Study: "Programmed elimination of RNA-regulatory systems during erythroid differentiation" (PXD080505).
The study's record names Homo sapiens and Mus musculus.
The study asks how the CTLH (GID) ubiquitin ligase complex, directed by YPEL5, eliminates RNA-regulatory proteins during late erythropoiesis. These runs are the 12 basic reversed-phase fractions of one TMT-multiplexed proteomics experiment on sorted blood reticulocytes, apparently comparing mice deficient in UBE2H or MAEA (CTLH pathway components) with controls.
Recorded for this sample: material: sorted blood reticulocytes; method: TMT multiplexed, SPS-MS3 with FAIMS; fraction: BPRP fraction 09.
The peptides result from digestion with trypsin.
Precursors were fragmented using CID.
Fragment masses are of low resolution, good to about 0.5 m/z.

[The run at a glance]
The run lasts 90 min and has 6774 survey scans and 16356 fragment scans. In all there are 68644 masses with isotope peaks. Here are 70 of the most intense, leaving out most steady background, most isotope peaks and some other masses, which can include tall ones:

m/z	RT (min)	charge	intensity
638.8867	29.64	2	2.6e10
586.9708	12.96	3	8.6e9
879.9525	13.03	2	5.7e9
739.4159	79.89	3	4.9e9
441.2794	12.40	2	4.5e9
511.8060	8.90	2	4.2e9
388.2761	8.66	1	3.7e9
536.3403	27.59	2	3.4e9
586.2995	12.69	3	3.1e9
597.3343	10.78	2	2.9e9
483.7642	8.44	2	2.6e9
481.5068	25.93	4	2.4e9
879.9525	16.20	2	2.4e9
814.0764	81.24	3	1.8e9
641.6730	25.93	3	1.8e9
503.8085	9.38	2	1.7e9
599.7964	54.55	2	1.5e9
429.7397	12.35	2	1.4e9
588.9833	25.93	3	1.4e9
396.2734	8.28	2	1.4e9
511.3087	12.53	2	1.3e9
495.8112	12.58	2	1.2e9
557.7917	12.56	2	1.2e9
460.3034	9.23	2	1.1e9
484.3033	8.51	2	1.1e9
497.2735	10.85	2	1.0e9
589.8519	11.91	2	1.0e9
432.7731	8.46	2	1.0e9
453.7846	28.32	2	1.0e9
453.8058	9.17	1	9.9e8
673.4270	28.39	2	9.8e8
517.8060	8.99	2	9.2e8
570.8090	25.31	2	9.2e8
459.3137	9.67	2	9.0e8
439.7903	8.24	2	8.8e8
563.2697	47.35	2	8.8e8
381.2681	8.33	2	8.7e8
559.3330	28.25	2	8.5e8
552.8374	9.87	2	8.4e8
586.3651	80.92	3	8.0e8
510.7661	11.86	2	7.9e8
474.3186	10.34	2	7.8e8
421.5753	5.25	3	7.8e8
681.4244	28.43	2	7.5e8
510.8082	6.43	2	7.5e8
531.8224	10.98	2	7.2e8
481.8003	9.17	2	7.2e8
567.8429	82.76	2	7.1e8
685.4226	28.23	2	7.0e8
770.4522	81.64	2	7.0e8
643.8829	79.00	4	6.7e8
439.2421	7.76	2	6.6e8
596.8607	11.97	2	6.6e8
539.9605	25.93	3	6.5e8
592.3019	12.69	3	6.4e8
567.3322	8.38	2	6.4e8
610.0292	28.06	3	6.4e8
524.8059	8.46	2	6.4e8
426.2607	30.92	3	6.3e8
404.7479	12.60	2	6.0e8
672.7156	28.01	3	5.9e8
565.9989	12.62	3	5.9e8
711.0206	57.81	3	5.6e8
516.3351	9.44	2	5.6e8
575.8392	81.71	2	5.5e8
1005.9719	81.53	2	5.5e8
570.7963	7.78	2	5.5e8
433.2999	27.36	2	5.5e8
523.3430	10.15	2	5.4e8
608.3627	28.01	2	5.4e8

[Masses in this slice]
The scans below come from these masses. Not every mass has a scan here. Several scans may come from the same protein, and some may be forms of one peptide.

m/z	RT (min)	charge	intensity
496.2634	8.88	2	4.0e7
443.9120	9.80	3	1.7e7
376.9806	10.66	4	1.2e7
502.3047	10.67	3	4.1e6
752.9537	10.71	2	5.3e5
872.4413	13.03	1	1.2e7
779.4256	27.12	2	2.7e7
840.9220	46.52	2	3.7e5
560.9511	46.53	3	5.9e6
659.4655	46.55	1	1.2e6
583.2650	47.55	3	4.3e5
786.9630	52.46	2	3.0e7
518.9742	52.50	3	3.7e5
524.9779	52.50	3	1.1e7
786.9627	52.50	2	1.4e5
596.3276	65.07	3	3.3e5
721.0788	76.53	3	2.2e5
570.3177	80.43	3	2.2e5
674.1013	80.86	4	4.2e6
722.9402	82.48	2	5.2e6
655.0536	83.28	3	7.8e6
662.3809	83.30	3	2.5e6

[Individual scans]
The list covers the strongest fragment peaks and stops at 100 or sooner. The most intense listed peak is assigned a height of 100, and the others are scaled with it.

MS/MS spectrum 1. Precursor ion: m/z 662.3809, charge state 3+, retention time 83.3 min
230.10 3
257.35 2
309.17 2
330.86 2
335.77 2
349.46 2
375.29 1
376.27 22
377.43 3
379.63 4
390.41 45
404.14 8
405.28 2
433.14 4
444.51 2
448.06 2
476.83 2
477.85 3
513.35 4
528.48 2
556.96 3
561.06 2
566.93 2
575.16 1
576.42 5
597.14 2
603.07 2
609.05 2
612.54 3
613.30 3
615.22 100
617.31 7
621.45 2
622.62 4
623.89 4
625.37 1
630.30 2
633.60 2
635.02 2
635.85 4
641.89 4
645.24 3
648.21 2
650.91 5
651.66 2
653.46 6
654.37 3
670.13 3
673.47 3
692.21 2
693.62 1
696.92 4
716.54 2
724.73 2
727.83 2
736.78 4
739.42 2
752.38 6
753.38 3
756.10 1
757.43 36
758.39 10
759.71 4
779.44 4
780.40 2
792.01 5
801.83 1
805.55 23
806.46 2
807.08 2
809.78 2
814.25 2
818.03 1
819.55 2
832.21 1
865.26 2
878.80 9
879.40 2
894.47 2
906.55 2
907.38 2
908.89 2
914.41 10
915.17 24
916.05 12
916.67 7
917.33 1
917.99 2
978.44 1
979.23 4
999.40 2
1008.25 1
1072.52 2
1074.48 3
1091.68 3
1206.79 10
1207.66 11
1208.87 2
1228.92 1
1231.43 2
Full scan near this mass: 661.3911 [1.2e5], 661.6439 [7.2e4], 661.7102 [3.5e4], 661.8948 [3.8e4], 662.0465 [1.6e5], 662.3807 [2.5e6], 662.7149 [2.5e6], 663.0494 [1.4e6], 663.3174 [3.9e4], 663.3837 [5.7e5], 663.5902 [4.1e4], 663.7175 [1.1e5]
Assigned peaks:
376.27  y1
377.43  y1 isotope
513.35  y2
615.22  b8 2+
617.31  y8 2+
653.46  b3
739.42  y4-H2O
752.38  b4
753.38  b4 isotope
757.43  y4
758.39  y4 isotope
1091.68  b7
Peptide matches:
1. (+229.16)-FFEVILIDPFHK(+229.16) and a sodium ion in place of a proton (+21.982 Da), position not fixed by the fragments	fairly confident
From: Large ribosomal subunit protein eL15 (Rpl15, Q9CZM2)

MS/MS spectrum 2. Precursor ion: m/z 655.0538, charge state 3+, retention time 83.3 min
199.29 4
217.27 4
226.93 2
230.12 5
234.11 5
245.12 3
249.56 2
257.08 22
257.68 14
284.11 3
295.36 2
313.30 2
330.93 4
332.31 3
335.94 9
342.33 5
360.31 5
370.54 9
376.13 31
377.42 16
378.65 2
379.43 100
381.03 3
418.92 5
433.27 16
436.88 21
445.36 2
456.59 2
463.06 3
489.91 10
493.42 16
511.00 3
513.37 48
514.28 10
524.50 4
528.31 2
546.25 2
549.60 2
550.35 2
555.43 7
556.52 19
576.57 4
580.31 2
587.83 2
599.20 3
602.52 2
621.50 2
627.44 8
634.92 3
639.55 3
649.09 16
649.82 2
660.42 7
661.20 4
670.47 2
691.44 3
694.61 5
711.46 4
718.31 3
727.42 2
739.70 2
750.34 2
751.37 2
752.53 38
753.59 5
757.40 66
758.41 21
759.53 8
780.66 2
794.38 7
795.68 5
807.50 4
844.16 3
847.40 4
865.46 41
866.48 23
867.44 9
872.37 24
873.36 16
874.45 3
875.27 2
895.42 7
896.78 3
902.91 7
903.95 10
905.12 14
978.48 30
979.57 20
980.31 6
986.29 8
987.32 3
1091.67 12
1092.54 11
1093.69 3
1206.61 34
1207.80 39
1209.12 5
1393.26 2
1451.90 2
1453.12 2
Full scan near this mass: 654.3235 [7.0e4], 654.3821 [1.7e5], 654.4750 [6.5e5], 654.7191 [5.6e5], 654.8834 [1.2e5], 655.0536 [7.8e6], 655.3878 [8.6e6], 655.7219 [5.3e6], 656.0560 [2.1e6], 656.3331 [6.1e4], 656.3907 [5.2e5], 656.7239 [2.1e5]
Relative to scan 1, this peptide measures about 21.98 Da lighter. The peaks in common include scan 1's b4, b7, y1, y2 and y4.
Assigned peaks:
257.08  y2 2+
376.13  y1
377.42  b1
379.43  y4 2+
433.27  b5 2+
436.88  y5 2+
489.91  b6 2+
493.42  y6 2+
513.37  y2
514.28  y2 isotope
546.25  b7 2+
649.09  precursor-H2O 3+
660.42  y3
752.53  b4
753.59  b4 isotope
757.40  y4
758.41  y4 isotope
847.40  b5-H2O
865.46  b5
866.48  b5 isotope
872.37  y5
873.36  y5 isotope
978.48  b6
979.57  b6 isotope
1091.67  b7
1092.54  b7 isotope
1206.61  b8
Peptide matches:
1. (+229.16)-FFEVILIDPFHK(+229.16)	confident
From: Large ribosomal subunit protein eL15 (Rpl15, Q9CZM2)

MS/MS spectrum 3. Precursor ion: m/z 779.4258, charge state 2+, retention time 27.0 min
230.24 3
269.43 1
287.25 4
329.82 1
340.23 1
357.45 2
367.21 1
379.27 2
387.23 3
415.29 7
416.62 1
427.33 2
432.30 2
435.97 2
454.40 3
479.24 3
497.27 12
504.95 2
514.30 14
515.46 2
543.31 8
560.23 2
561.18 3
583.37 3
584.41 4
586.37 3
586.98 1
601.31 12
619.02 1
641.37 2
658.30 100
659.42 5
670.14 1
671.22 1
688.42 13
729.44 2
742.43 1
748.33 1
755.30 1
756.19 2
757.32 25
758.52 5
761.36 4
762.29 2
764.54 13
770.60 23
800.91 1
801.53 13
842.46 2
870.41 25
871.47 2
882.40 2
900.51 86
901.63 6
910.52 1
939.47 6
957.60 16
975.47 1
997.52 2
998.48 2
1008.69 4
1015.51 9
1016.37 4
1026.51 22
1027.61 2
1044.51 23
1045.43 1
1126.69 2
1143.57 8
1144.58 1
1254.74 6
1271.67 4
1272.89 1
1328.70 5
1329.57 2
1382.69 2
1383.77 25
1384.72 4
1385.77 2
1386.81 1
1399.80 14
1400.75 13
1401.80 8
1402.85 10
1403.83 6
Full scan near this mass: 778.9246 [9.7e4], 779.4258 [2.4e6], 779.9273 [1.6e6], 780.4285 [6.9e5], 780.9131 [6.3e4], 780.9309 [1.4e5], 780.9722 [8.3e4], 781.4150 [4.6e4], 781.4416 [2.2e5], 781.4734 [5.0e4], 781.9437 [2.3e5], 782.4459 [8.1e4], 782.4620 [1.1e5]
Assigned peaks:
287.25  b1
387.23  a2
415.29  b2
497.27  y4-NH3
514.30  y4
515.46  y4 isotope
543.31  b3
583.37  y5-H2O
584.41  y5-NH3
601.31  y5
658.30  b4
659.42  b4 isotope
688.42  y6
757.32  b5
758.52  b5 isotope
770.60  precursor-H2O 2+
801.53  y7
842.46  a6
870.41  b6
871.47  b6 isotope
882.40  y8-H2O
900.51  y8
901.63  y8 isotope
939.47  b7-H2O
957.60  b7
1015.51  y9
1016.37  y9 isotope
1026.51  b8-H2O
1044.51  b8
1045.43  b8 isotope
1126.69  y10-NH3
1143.57  y10
1144.58  y10 isotope
1254.74  b10
1271.67  y11
1383.77  b11
1384.72  b11 isotope
Peptide matches:
1. (+229.16)-GQQDVLSSPLER	confident
From: Condensin complex subunit 2 (Ncaph, Q8C156)

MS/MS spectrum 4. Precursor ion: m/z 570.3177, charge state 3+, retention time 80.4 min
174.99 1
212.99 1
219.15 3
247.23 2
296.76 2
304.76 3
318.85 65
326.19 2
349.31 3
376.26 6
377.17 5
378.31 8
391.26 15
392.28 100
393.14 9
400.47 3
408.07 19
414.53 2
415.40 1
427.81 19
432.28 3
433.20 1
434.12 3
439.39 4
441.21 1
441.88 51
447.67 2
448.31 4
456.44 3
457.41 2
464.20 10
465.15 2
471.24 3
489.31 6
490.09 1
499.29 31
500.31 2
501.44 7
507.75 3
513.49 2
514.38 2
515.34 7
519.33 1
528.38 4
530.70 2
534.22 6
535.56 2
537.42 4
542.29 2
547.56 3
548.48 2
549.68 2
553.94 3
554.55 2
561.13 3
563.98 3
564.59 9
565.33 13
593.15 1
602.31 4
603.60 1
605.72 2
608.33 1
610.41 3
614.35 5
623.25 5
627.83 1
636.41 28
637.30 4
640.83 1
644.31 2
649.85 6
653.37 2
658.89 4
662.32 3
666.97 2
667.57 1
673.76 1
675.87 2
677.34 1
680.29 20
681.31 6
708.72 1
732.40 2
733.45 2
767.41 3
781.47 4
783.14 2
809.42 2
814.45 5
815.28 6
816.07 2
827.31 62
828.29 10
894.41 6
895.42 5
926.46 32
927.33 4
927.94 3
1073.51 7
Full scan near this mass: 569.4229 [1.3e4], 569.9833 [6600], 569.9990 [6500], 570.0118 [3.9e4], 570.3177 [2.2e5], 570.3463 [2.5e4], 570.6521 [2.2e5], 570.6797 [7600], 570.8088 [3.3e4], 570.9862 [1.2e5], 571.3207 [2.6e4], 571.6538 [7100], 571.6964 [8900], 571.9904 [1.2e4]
Assigned peaks:
318.85  b4 2+
392.28  b5 2+
393.14  y3
441.88  b6 2+
464.20  y4
465.15  y4 isotope
499.29  b3
500.31  b3 isotope
515.34  b7 2+
537.42  y9 2+
564.59  precursor-H2O 3+
565.33  y5
605.72  y10 2+
636.41  b4
637.30  b4 isotope
658.89  b10 2+
662.32  y6-H2O
680.29  y6
681.31  y6 isotope
732.40  b11 2+
827.31  y7
828.29  y7 isotope
926.46  y8
927.33  y8 isotope
1073.51  y9
Peptide matches:
1. (+229.16)-IGVHFVFDTAFAR	confident
From: Cytosolic iron-sulfur assembly component 3 (Ciao3, Q7TMW6)

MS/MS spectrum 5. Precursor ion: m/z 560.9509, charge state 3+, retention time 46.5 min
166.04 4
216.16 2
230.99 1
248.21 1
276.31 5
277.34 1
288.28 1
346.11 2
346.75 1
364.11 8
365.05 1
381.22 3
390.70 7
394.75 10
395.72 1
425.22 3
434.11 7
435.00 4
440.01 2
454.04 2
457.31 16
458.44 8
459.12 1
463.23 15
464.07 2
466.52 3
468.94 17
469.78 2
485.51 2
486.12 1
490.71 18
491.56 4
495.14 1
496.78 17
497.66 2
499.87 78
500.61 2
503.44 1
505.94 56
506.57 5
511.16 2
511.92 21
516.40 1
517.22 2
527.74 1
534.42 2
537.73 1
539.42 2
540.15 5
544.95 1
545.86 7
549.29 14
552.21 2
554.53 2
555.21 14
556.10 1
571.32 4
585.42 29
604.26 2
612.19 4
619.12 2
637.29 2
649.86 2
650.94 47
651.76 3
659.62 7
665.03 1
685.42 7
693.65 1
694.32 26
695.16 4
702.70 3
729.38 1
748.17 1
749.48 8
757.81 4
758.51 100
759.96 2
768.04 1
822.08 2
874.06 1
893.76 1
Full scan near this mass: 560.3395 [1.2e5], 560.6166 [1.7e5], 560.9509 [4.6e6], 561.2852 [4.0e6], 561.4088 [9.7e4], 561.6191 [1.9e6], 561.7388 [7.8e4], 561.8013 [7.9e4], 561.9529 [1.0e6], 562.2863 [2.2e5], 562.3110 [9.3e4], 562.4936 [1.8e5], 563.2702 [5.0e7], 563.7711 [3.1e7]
Assigned peaks:
276.31  y2-H2O
381.22  y3
394.75  b5 2+
511.92  b7 2+
555.21  precursor-H2O 3+
585.42  b8 2+
650.94  b9 2+
694.32  b10 2+
749.48  b11-H2O 2+
758.51  b11 2+
Peptide matches:
1. (+229.16)-LDSSRPHFMSQF	confident
From: Methionine aminopeptidase 1 (Metap1, Q8BP48)

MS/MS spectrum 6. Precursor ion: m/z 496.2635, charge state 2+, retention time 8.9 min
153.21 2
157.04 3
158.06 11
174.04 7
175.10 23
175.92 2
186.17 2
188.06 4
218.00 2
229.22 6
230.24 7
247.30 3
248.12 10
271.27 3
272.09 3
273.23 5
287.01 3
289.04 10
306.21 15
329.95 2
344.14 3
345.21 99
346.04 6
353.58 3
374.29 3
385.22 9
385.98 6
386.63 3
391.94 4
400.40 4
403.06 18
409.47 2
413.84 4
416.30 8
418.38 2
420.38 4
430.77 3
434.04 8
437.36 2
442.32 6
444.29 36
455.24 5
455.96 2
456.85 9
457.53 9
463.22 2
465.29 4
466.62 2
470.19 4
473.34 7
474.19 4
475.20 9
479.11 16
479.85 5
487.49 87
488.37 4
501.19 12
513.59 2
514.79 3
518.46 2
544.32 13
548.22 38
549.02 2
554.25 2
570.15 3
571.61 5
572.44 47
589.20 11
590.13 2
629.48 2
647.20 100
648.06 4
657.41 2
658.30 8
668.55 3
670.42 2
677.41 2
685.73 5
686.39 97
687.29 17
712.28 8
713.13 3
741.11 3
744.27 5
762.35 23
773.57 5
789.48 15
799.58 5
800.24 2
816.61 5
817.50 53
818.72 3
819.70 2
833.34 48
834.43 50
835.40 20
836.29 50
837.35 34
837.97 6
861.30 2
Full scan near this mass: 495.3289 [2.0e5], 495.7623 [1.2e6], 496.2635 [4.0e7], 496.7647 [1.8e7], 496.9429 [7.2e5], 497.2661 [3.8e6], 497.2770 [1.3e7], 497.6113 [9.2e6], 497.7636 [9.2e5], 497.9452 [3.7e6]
Assigned peaks:
158.06  y1-NH3
175.10  y1
306.21  y2
345.21  b1
416.30  a2
444.29  b2
473.34  a3
487.49  precursor-H2O 2+
501.19  b3
544.32  a4
548.22  y5
549.02  y5 isotope
572.44  b4
647.20  y6
648.06  y6 isotope
686.39  b5
687.29  b5 isotope
789.48  a6
817.50  b6
Peptide matches:
1. (+229.16)-DVGANMR	fairly confident
From: Transmembrane and coiled-coil domains protein 2 (Tmcc2, Q80W04)

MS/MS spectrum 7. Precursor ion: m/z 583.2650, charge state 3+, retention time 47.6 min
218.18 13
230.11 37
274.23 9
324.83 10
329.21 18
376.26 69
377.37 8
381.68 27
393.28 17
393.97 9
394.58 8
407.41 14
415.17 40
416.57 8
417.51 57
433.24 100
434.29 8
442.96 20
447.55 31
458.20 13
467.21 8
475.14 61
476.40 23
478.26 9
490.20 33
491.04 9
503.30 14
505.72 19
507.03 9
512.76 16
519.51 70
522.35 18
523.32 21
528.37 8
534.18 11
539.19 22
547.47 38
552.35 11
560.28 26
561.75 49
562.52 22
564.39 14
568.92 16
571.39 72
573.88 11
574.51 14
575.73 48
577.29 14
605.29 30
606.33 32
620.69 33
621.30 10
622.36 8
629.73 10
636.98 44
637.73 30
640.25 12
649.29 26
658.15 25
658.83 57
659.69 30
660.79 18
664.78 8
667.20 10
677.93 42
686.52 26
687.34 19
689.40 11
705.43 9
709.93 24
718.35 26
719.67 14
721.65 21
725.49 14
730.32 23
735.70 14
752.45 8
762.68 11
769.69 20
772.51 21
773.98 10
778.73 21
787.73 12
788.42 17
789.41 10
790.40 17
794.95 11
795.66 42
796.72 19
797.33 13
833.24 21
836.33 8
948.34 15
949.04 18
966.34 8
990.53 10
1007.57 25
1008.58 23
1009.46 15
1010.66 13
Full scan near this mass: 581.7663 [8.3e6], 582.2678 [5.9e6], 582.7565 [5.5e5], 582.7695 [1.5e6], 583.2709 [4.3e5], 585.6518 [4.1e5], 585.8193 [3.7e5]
Assigned peaks:
376.26  y1
377.37  y1 isotope
415.17  b4-H2O or y2-H2O
433.24  y2 or b4
490.20  y3
491.04  y3 isotope
512.76  y9 2+
522.35  b10 2+
547.47  y4
629.73  b13 2+
677.93  b15-H2O 2+ or y13-H2O 2+
705.43  y6
730.32  y14 2+
Peptide matches:
1. (+42.01)-MDSGFGSDFGGTGGGK(+229.16)	confident
From: Mitochondrial import inner membrane translocase subunit Tim13 (Timm13, P62075)

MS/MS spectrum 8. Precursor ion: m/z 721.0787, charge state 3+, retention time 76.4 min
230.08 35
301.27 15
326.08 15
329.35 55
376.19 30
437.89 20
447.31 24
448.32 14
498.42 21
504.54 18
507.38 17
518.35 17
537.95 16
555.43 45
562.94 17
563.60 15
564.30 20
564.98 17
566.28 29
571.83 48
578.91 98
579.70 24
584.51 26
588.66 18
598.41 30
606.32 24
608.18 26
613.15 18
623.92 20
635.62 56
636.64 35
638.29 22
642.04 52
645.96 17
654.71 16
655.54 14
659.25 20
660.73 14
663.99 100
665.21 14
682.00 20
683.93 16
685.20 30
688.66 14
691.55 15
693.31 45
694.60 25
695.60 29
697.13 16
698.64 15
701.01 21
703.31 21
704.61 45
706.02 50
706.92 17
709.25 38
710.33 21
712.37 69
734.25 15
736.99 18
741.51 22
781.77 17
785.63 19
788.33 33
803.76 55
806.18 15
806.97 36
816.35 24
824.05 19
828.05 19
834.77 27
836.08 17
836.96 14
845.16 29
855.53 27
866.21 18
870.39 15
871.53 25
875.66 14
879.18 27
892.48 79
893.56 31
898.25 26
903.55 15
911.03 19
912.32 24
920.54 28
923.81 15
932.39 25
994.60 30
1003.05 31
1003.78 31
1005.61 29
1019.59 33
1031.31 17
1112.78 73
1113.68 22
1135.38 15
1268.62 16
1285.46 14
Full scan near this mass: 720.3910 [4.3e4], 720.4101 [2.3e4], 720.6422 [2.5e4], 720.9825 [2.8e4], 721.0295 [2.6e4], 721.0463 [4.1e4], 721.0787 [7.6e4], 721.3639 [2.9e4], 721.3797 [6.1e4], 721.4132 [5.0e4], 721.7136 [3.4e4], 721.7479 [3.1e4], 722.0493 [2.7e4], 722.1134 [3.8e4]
Assigned peaks:
376.19  y1
507.38  y2
571.83  y8 2+
578.91  b8 2+
606.32  b3
608.18  y3
635.62  b9 2+
663.99  b10 2+
703.31  b4-NH3
828.05  b13 2+
892.48  y6
920.54  b6
1005.61  y7
1019.59  b7
Peptide matches:
1. (+229.16)-TFQNSLVHLGLNTMK(+229.16)	confident
From: ATPase family gene 2 protein homolog A (Afg2a, Q3UMC0)

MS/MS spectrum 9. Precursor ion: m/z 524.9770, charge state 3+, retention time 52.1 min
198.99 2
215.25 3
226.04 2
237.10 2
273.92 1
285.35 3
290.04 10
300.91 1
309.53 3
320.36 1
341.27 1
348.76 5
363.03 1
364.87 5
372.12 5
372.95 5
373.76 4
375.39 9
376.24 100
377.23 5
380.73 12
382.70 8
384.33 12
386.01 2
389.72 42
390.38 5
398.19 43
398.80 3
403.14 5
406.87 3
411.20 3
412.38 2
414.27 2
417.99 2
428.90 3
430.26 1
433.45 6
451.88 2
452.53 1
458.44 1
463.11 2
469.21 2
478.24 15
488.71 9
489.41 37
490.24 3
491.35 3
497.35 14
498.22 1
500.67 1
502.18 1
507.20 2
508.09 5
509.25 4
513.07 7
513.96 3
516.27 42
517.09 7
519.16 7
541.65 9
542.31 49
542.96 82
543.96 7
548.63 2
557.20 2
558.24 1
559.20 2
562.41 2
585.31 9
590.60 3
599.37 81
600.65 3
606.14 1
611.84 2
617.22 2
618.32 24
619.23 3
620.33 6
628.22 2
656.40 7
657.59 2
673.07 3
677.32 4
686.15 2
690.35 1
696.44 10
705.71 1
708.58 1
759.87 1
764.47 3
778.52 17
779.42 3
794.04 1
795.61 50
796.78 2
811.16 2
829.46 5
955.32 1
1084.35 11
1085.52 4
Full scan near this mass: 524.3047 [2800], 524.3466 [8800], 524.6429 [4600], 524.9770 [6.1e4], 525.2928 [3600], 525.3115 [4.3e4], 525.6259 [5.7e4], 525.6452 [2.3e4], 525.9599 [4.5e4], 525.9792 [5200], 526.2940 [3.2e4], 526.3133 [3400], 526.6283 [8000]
Assigned peaks:
348.76  b6 2+
376.24  y1
377.23  y1 isotope
389.72  y4 2+ or b7-H2O 2+
398.19  b7 2+
411.20  b3-H2O
478.24  b8 2+
489.41  y2
490.24  y2 isotope
516.27  y7 2+
542.31  b4
542.96  b9 2+
599.37  b10 2+
618.32  y3
619.23  y3 isotope
696.44  b6
778.52  y4
779.42  y4 isotope
795.61  b7
796.78  b7 isotope
1084.35  b9
1085.52  b9 isotope
Peptide matches:
1. (+229.16)-AGALPGVC(+57.02)EIK(+229.16)	confident
From: Protein SLFN14 (Slfn14, V9GXG1)

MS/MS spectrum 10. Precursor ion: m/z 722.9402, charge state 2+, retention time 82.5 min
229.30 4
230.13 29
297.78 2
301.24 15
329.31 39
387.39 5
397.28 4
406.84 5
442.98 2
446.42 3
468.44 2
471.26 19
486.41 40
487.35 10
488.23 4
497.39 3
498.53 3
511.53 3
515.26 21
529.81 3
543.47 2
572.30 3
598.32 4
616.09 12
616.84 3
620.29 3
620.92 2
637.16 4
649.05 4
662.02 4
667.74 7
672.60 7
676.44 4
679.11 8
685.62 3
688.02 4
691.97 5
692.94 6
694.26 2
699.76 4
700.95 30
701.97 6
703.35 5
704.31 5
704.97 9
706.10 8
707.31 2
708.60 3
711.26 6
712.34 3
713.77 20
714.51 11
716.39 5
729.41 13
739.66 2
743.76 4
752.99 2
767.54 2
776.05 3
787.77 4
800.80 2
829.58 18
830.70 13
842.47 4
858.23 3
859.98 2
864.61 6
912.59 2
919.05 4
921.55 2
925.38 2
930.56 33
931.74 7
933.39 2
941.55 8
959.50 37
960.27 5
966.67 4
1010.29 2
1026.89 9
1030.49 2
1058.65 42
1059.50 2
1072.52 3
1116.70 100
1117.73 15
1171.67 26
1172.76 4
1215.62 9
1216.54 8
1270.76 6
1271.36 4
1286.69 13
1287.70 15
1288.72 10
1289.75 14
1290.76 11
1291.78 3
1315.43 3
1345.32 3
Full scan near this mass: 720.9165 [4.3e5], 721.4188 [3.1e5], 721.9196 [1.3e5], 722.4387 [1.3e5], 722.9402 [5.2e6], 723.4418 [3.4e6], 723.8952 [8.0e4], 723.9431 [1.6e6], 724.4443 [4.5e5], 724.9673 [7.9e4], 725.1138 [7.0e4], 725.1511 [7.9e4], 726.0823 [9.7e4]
Assigned peaks:
301.24  a1
329.31  b1
387.39  y3
468.44  y4-H2O
486.41  y4
497.39  b2-H2O
515.26  b2
713.77  precursor-H2O 2+
716.39  y6
729.41  b4
829.58  y7
912.59  y8-H2O
930.56  y8
931.74  y8 isotope
941.55  b6-H2O
959.50  b6
1058.65  b7
1059.50  b7 isotope
1116.70  y9
1117.73  y9 isotope
1171.67  b8
1172.76  b8 isotope
1270.76  b9
Peptide matches:
1. (+229.16)-VWTLTEVLVR	confident
From: HAUS augmin-like complex subunit 4 (Haus4, Q8BFT2)

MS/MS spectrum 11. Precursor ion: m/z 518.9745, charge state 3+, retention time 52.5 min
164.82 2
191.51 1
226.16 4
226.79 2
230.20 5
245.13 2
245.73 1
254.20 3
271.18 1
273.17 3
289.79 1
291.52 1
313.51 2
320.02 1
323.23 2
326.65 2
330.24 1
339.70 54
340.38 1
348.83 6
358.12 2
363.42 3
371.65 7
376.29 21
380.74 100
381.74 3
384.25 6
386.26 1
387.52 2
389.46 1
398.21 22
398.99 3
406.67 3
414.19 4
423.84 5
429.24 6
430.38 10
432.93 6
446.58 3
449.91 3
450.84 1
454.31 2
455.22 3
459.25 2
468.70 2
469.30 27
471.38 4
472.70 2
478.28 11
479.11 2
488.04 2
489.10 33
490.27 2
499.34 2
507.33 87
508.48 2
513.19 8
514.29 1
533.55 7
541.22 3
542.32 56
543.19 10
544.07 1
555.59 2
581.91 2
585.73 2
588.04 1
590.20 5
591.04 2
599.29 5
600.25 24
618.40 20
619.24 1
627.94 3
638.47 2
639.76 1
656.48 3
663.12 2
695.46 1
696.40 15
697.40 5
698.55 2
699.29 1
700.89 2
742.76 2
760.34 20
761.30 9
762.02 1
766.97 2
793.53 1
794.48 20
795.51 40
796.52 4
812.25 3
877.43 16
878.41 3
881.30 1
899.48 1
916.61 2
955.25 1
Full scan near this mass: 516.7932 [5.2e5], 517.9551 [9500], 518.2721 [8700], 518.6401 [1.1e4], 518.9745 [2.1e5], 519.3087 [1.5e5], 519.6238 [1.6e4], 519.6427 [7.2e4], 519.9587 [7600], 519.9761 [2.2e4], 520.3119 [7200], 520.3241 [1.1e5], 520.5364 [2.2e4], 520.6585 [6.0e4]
Against scan 9, this peptide measures about 18.01 Da lighter. Shared peaks include that scan's b4, b6, b6 2+, b7, b7 2+, b8 2+ and y1. Moved by the same mass, divided by the ion's charge: scan 9's y3 to 600.25, y4 to 760.34, y7 2+ to 507.33.
Assigned peaks:
245.13  y2 2+
273.17  a1
339.70  b6-H2O 2+
348.83  b6 2+
358.12  b2
376.29  y1
380.74  y4 2+
398.21  b7 2+
429.24  b3
430.38  y5 2+
469.30  b8-H2O 2+
478.28  b8 2+
507.33  y7 2+
542.32  b4
543.19  b4 isotope
599.29  y9 2+
600.25  y3
627.94  y10 2+
696.40  b6
697.40  b6 isotope
760.34  y4
761.30  y4 isotope
795.51  b7
796.52  b7 isotope
Peptide matches:
1. (+229.16)-AGALPGVC(+57.02)E(-18.01)IK(+229.16)	fairly confident
From: Protein SLFN14 (Slfn14, V9GXG1)

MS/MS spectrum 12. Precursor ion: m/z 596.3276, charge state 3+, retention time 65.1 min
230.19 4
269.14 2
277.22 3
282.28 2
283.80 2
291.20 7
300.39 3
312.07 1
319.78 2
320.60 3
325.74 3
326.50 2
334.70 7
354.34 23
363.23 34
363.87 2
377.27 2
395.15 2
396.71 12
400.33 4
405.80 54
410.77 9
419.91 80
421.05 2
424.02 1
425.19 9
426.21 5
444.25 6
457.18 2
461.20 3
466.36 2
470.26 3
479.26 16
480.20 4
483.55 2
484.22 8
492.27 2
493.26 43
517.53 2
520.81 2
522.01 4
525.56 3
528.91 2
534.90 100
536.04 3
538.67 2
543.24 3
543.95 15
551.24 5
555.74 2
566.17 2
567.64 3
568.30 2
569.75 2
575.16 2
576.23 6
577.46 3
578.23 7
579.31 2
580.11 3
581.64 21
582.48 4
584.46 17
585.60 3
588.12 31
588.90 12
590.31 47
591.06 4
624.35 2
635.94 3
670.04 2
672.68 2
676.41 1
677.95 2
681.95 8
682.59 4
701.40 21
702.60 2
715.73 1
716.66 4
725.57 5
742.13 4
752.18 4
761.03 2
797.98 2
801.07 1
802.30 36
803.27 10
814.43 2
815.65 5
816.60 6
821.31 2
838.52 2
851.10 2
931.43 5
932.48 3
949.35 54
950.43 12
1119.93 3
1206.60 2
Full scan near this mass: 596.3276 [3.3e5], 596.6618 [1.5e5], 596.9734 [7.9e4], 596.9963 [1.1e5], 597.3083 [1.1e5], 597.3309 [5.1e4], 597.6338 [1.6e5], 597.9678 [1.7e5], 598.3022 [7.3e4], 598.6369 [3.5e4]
Assigned peaks:
354.34  b5-H2O 2+
363.23  b5 2+
410.77  b6-H2O 2+
419.91  b6 2+
425.19  y3
444.25  b2
493.26  b7 2+
534.90  b8-H2O 2+
543.95  b8 2+
588.12  y4
590.31  precursor-H2O 3+
681.95  b10 2+
701.40  y5
702.60  y5 isotope
802.30  y6
803.27  y6 isotope
838.52  b6
949.35  y7
950.43  y7 isotope
Peptide matches:
1. (+229.16)-LTHSGIFTLYSYR	confident
From: Presequence protease, mitochondrial (Pitrm1, Q8K411)

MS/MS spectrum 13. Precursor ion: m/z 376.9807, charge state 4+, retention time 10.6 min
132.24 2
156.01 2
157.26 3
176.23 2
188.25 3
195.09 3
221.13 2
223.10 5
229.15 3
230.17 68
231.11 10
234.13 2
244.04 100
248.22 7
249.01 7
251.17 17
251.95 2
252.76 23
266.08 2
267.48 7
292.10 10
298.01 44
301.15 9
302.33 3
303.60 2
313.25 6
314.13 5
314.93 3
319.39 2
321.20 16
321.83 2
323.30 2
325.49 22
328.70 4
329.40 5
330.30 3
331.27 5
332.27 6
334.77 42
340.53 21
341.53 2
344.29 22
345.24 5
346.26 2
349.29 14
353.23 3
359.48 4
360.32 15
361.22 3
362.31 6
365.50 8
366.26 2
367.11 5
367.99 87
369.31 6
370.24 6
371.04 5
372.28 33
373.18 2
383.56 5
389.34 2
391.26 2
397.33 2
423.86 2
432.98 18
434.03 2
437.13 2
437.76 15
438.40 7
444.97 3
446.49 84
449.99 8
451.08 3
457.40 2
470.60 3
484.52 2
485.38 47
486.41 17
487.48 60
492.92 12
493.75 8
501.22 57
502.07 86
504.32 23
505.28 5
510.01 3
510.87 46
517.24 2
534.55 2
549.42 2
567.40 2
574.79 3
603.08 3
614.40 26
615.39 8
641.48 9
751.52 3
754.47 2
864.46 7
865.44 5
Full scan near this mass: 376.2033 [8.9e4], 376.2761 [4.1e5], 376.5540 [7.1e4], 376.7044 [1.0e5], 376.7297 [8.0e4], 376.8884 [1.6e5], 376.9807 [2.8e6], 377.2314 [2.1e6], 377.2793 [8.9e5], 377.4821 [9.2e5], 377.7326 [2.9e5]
Assigned peaks:
252.76  y2 2+
298.01  y5 3+
301.15  b1
321.20  y3 2+
334.77  b7 3+
344.29  a2
372.28  b2
373.18  b2 isotope
432.98  b6 2+
446.49  y5 2+
457.40  a3
485.38  b3
486.41  b3 isotope
501.22  b7 2+
504.32  y2
505.28  y2 isotope
510.87  y6 2+
614.40  b4
615.39  b4 isotope
641.48  y3
751.52  b5
754.47  y4
864.46  b6
865.44  b6 isotope
Peptide matches:
1. (+229.16)-AAIEHLHQK(+229.16)	confident
From: Transmembrane and coiled-coil domains protein 2 (Tmcc2, Q80W04)

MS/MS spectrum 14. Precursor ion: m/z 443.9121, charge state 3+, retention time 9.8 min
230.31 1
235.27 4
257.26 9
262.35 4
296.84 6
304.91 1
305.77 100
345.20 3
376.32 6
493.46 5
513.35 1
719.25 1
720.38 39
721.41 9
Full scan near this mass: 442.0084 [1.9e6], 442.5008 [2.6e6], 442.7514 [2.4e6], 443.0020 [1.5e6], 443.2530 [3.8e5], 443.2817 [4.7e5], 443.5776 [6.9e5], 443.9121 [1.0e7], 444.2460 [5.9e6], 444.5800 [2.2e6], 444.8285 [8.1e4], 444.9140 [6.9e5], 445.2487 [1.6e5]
Assigned peaks:
257.26  y2 2+
305.77  y3 2+
345.20  b1
376.32  y1
493.46  y6 2+
513.35  y2
720.38  b4
721.41  b4 isotope
Peptide matches:
1. (+229.16)-DPYDPHK(+229.16)	fairly confident
From: Interferon regulatory factor 3 (Irf3, P70671)

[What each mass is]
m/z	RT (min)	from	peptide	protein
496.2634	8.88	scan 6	(+229.16)-DVGANMR	Tmcc2
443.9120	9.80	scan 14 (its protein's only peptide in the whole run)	(+229.16)-DPYDPHK(+229.16)	Irf3 (rests on one peptide)
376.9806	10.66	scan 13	(+229.16)-AAIEHLHQK(+229.16)	Tmcc2
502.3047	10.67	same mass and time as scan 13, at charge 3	(+229.16)-AAIEHLHQK(+229.16)	Tmcc2
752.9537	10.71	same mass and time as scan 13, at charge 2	(+229.16)-AAIEHLHQK(+229.16)	Tmcc2
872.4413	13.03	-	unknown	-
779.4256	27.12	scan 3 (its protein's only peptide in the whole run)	(+229.16)-GQQDVLSSPLER	Ncaph (rests on one peptide)
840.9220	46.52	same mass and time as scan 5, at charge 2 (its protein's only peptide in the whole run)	(+229.16)-LDSSRPHFMSQF	Metap1 (rests on one peptide)
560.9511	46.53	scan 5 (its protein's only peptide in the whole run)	(+229.16)-LDSSRPHFMSQF	Metap1 (rests on one peptide)
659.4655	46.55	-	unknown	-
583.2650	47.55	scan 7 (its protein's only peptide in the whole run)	(+42.01)-MDSGFGSDFGGTGGGK(+229.16)	Timm13 (rests on one peptide)
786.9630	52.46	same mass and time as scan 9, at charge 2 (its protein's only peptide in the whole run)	(+229.16)-AGALPGVC(+57.02)EIK(+229.16)	Slfn14 (rests on one peptide)
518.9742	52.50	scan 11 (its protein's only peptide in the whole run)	(+229.16)-AGALPGVC(+57.02)E(-18.01)IK(+229.16)	Slfn14 (rests on one peptide)
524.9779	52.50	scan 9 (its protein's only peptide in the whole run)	(+229.16)-AGALPGVC(+57.02)EIK(+229.16)	Slfn14 (rests on one peptide)
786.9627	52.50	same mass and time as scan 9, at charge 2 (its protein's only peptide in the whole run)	(+229.16)-AGALPGVC(+57.02)EIK(+229.16)	Slfn14 (rests on one peptide)
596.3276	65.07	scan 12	(+229.16)-LTHSGIFTLYSYR	Pitrm1
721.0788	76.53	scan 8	(+229.16)-TFQNSLVHLGLNTMK(+229.16)	Afg2a
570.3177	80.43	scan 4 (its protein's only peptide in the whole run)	(+229.16)-IGVHFVFDTAFAR	Ciao3 (rests on one peptide)
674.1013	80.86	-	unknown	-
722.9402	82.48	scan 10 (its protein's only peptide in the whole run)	(+229.16)-VWTLTEVLVR	Haus4 (rests on one peptide)
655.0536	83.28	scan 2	(+229.16)-FFEVILIDPFHK(+229.16)	Rpl15
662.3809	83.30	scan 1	(+229.16)-FFEVILIDPFHK(+229.16) plus a sodium ion in place of a proton (+21.982 Da), site not determined	Rpl15

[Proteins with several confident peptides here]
- Scans 6 and 13: 2 peptides of Transmembrane and coiled-coil domains protein 2 (Tmcc2, Q80W04). These scans cover residues 284-292 and 383-389 of its 706 residues.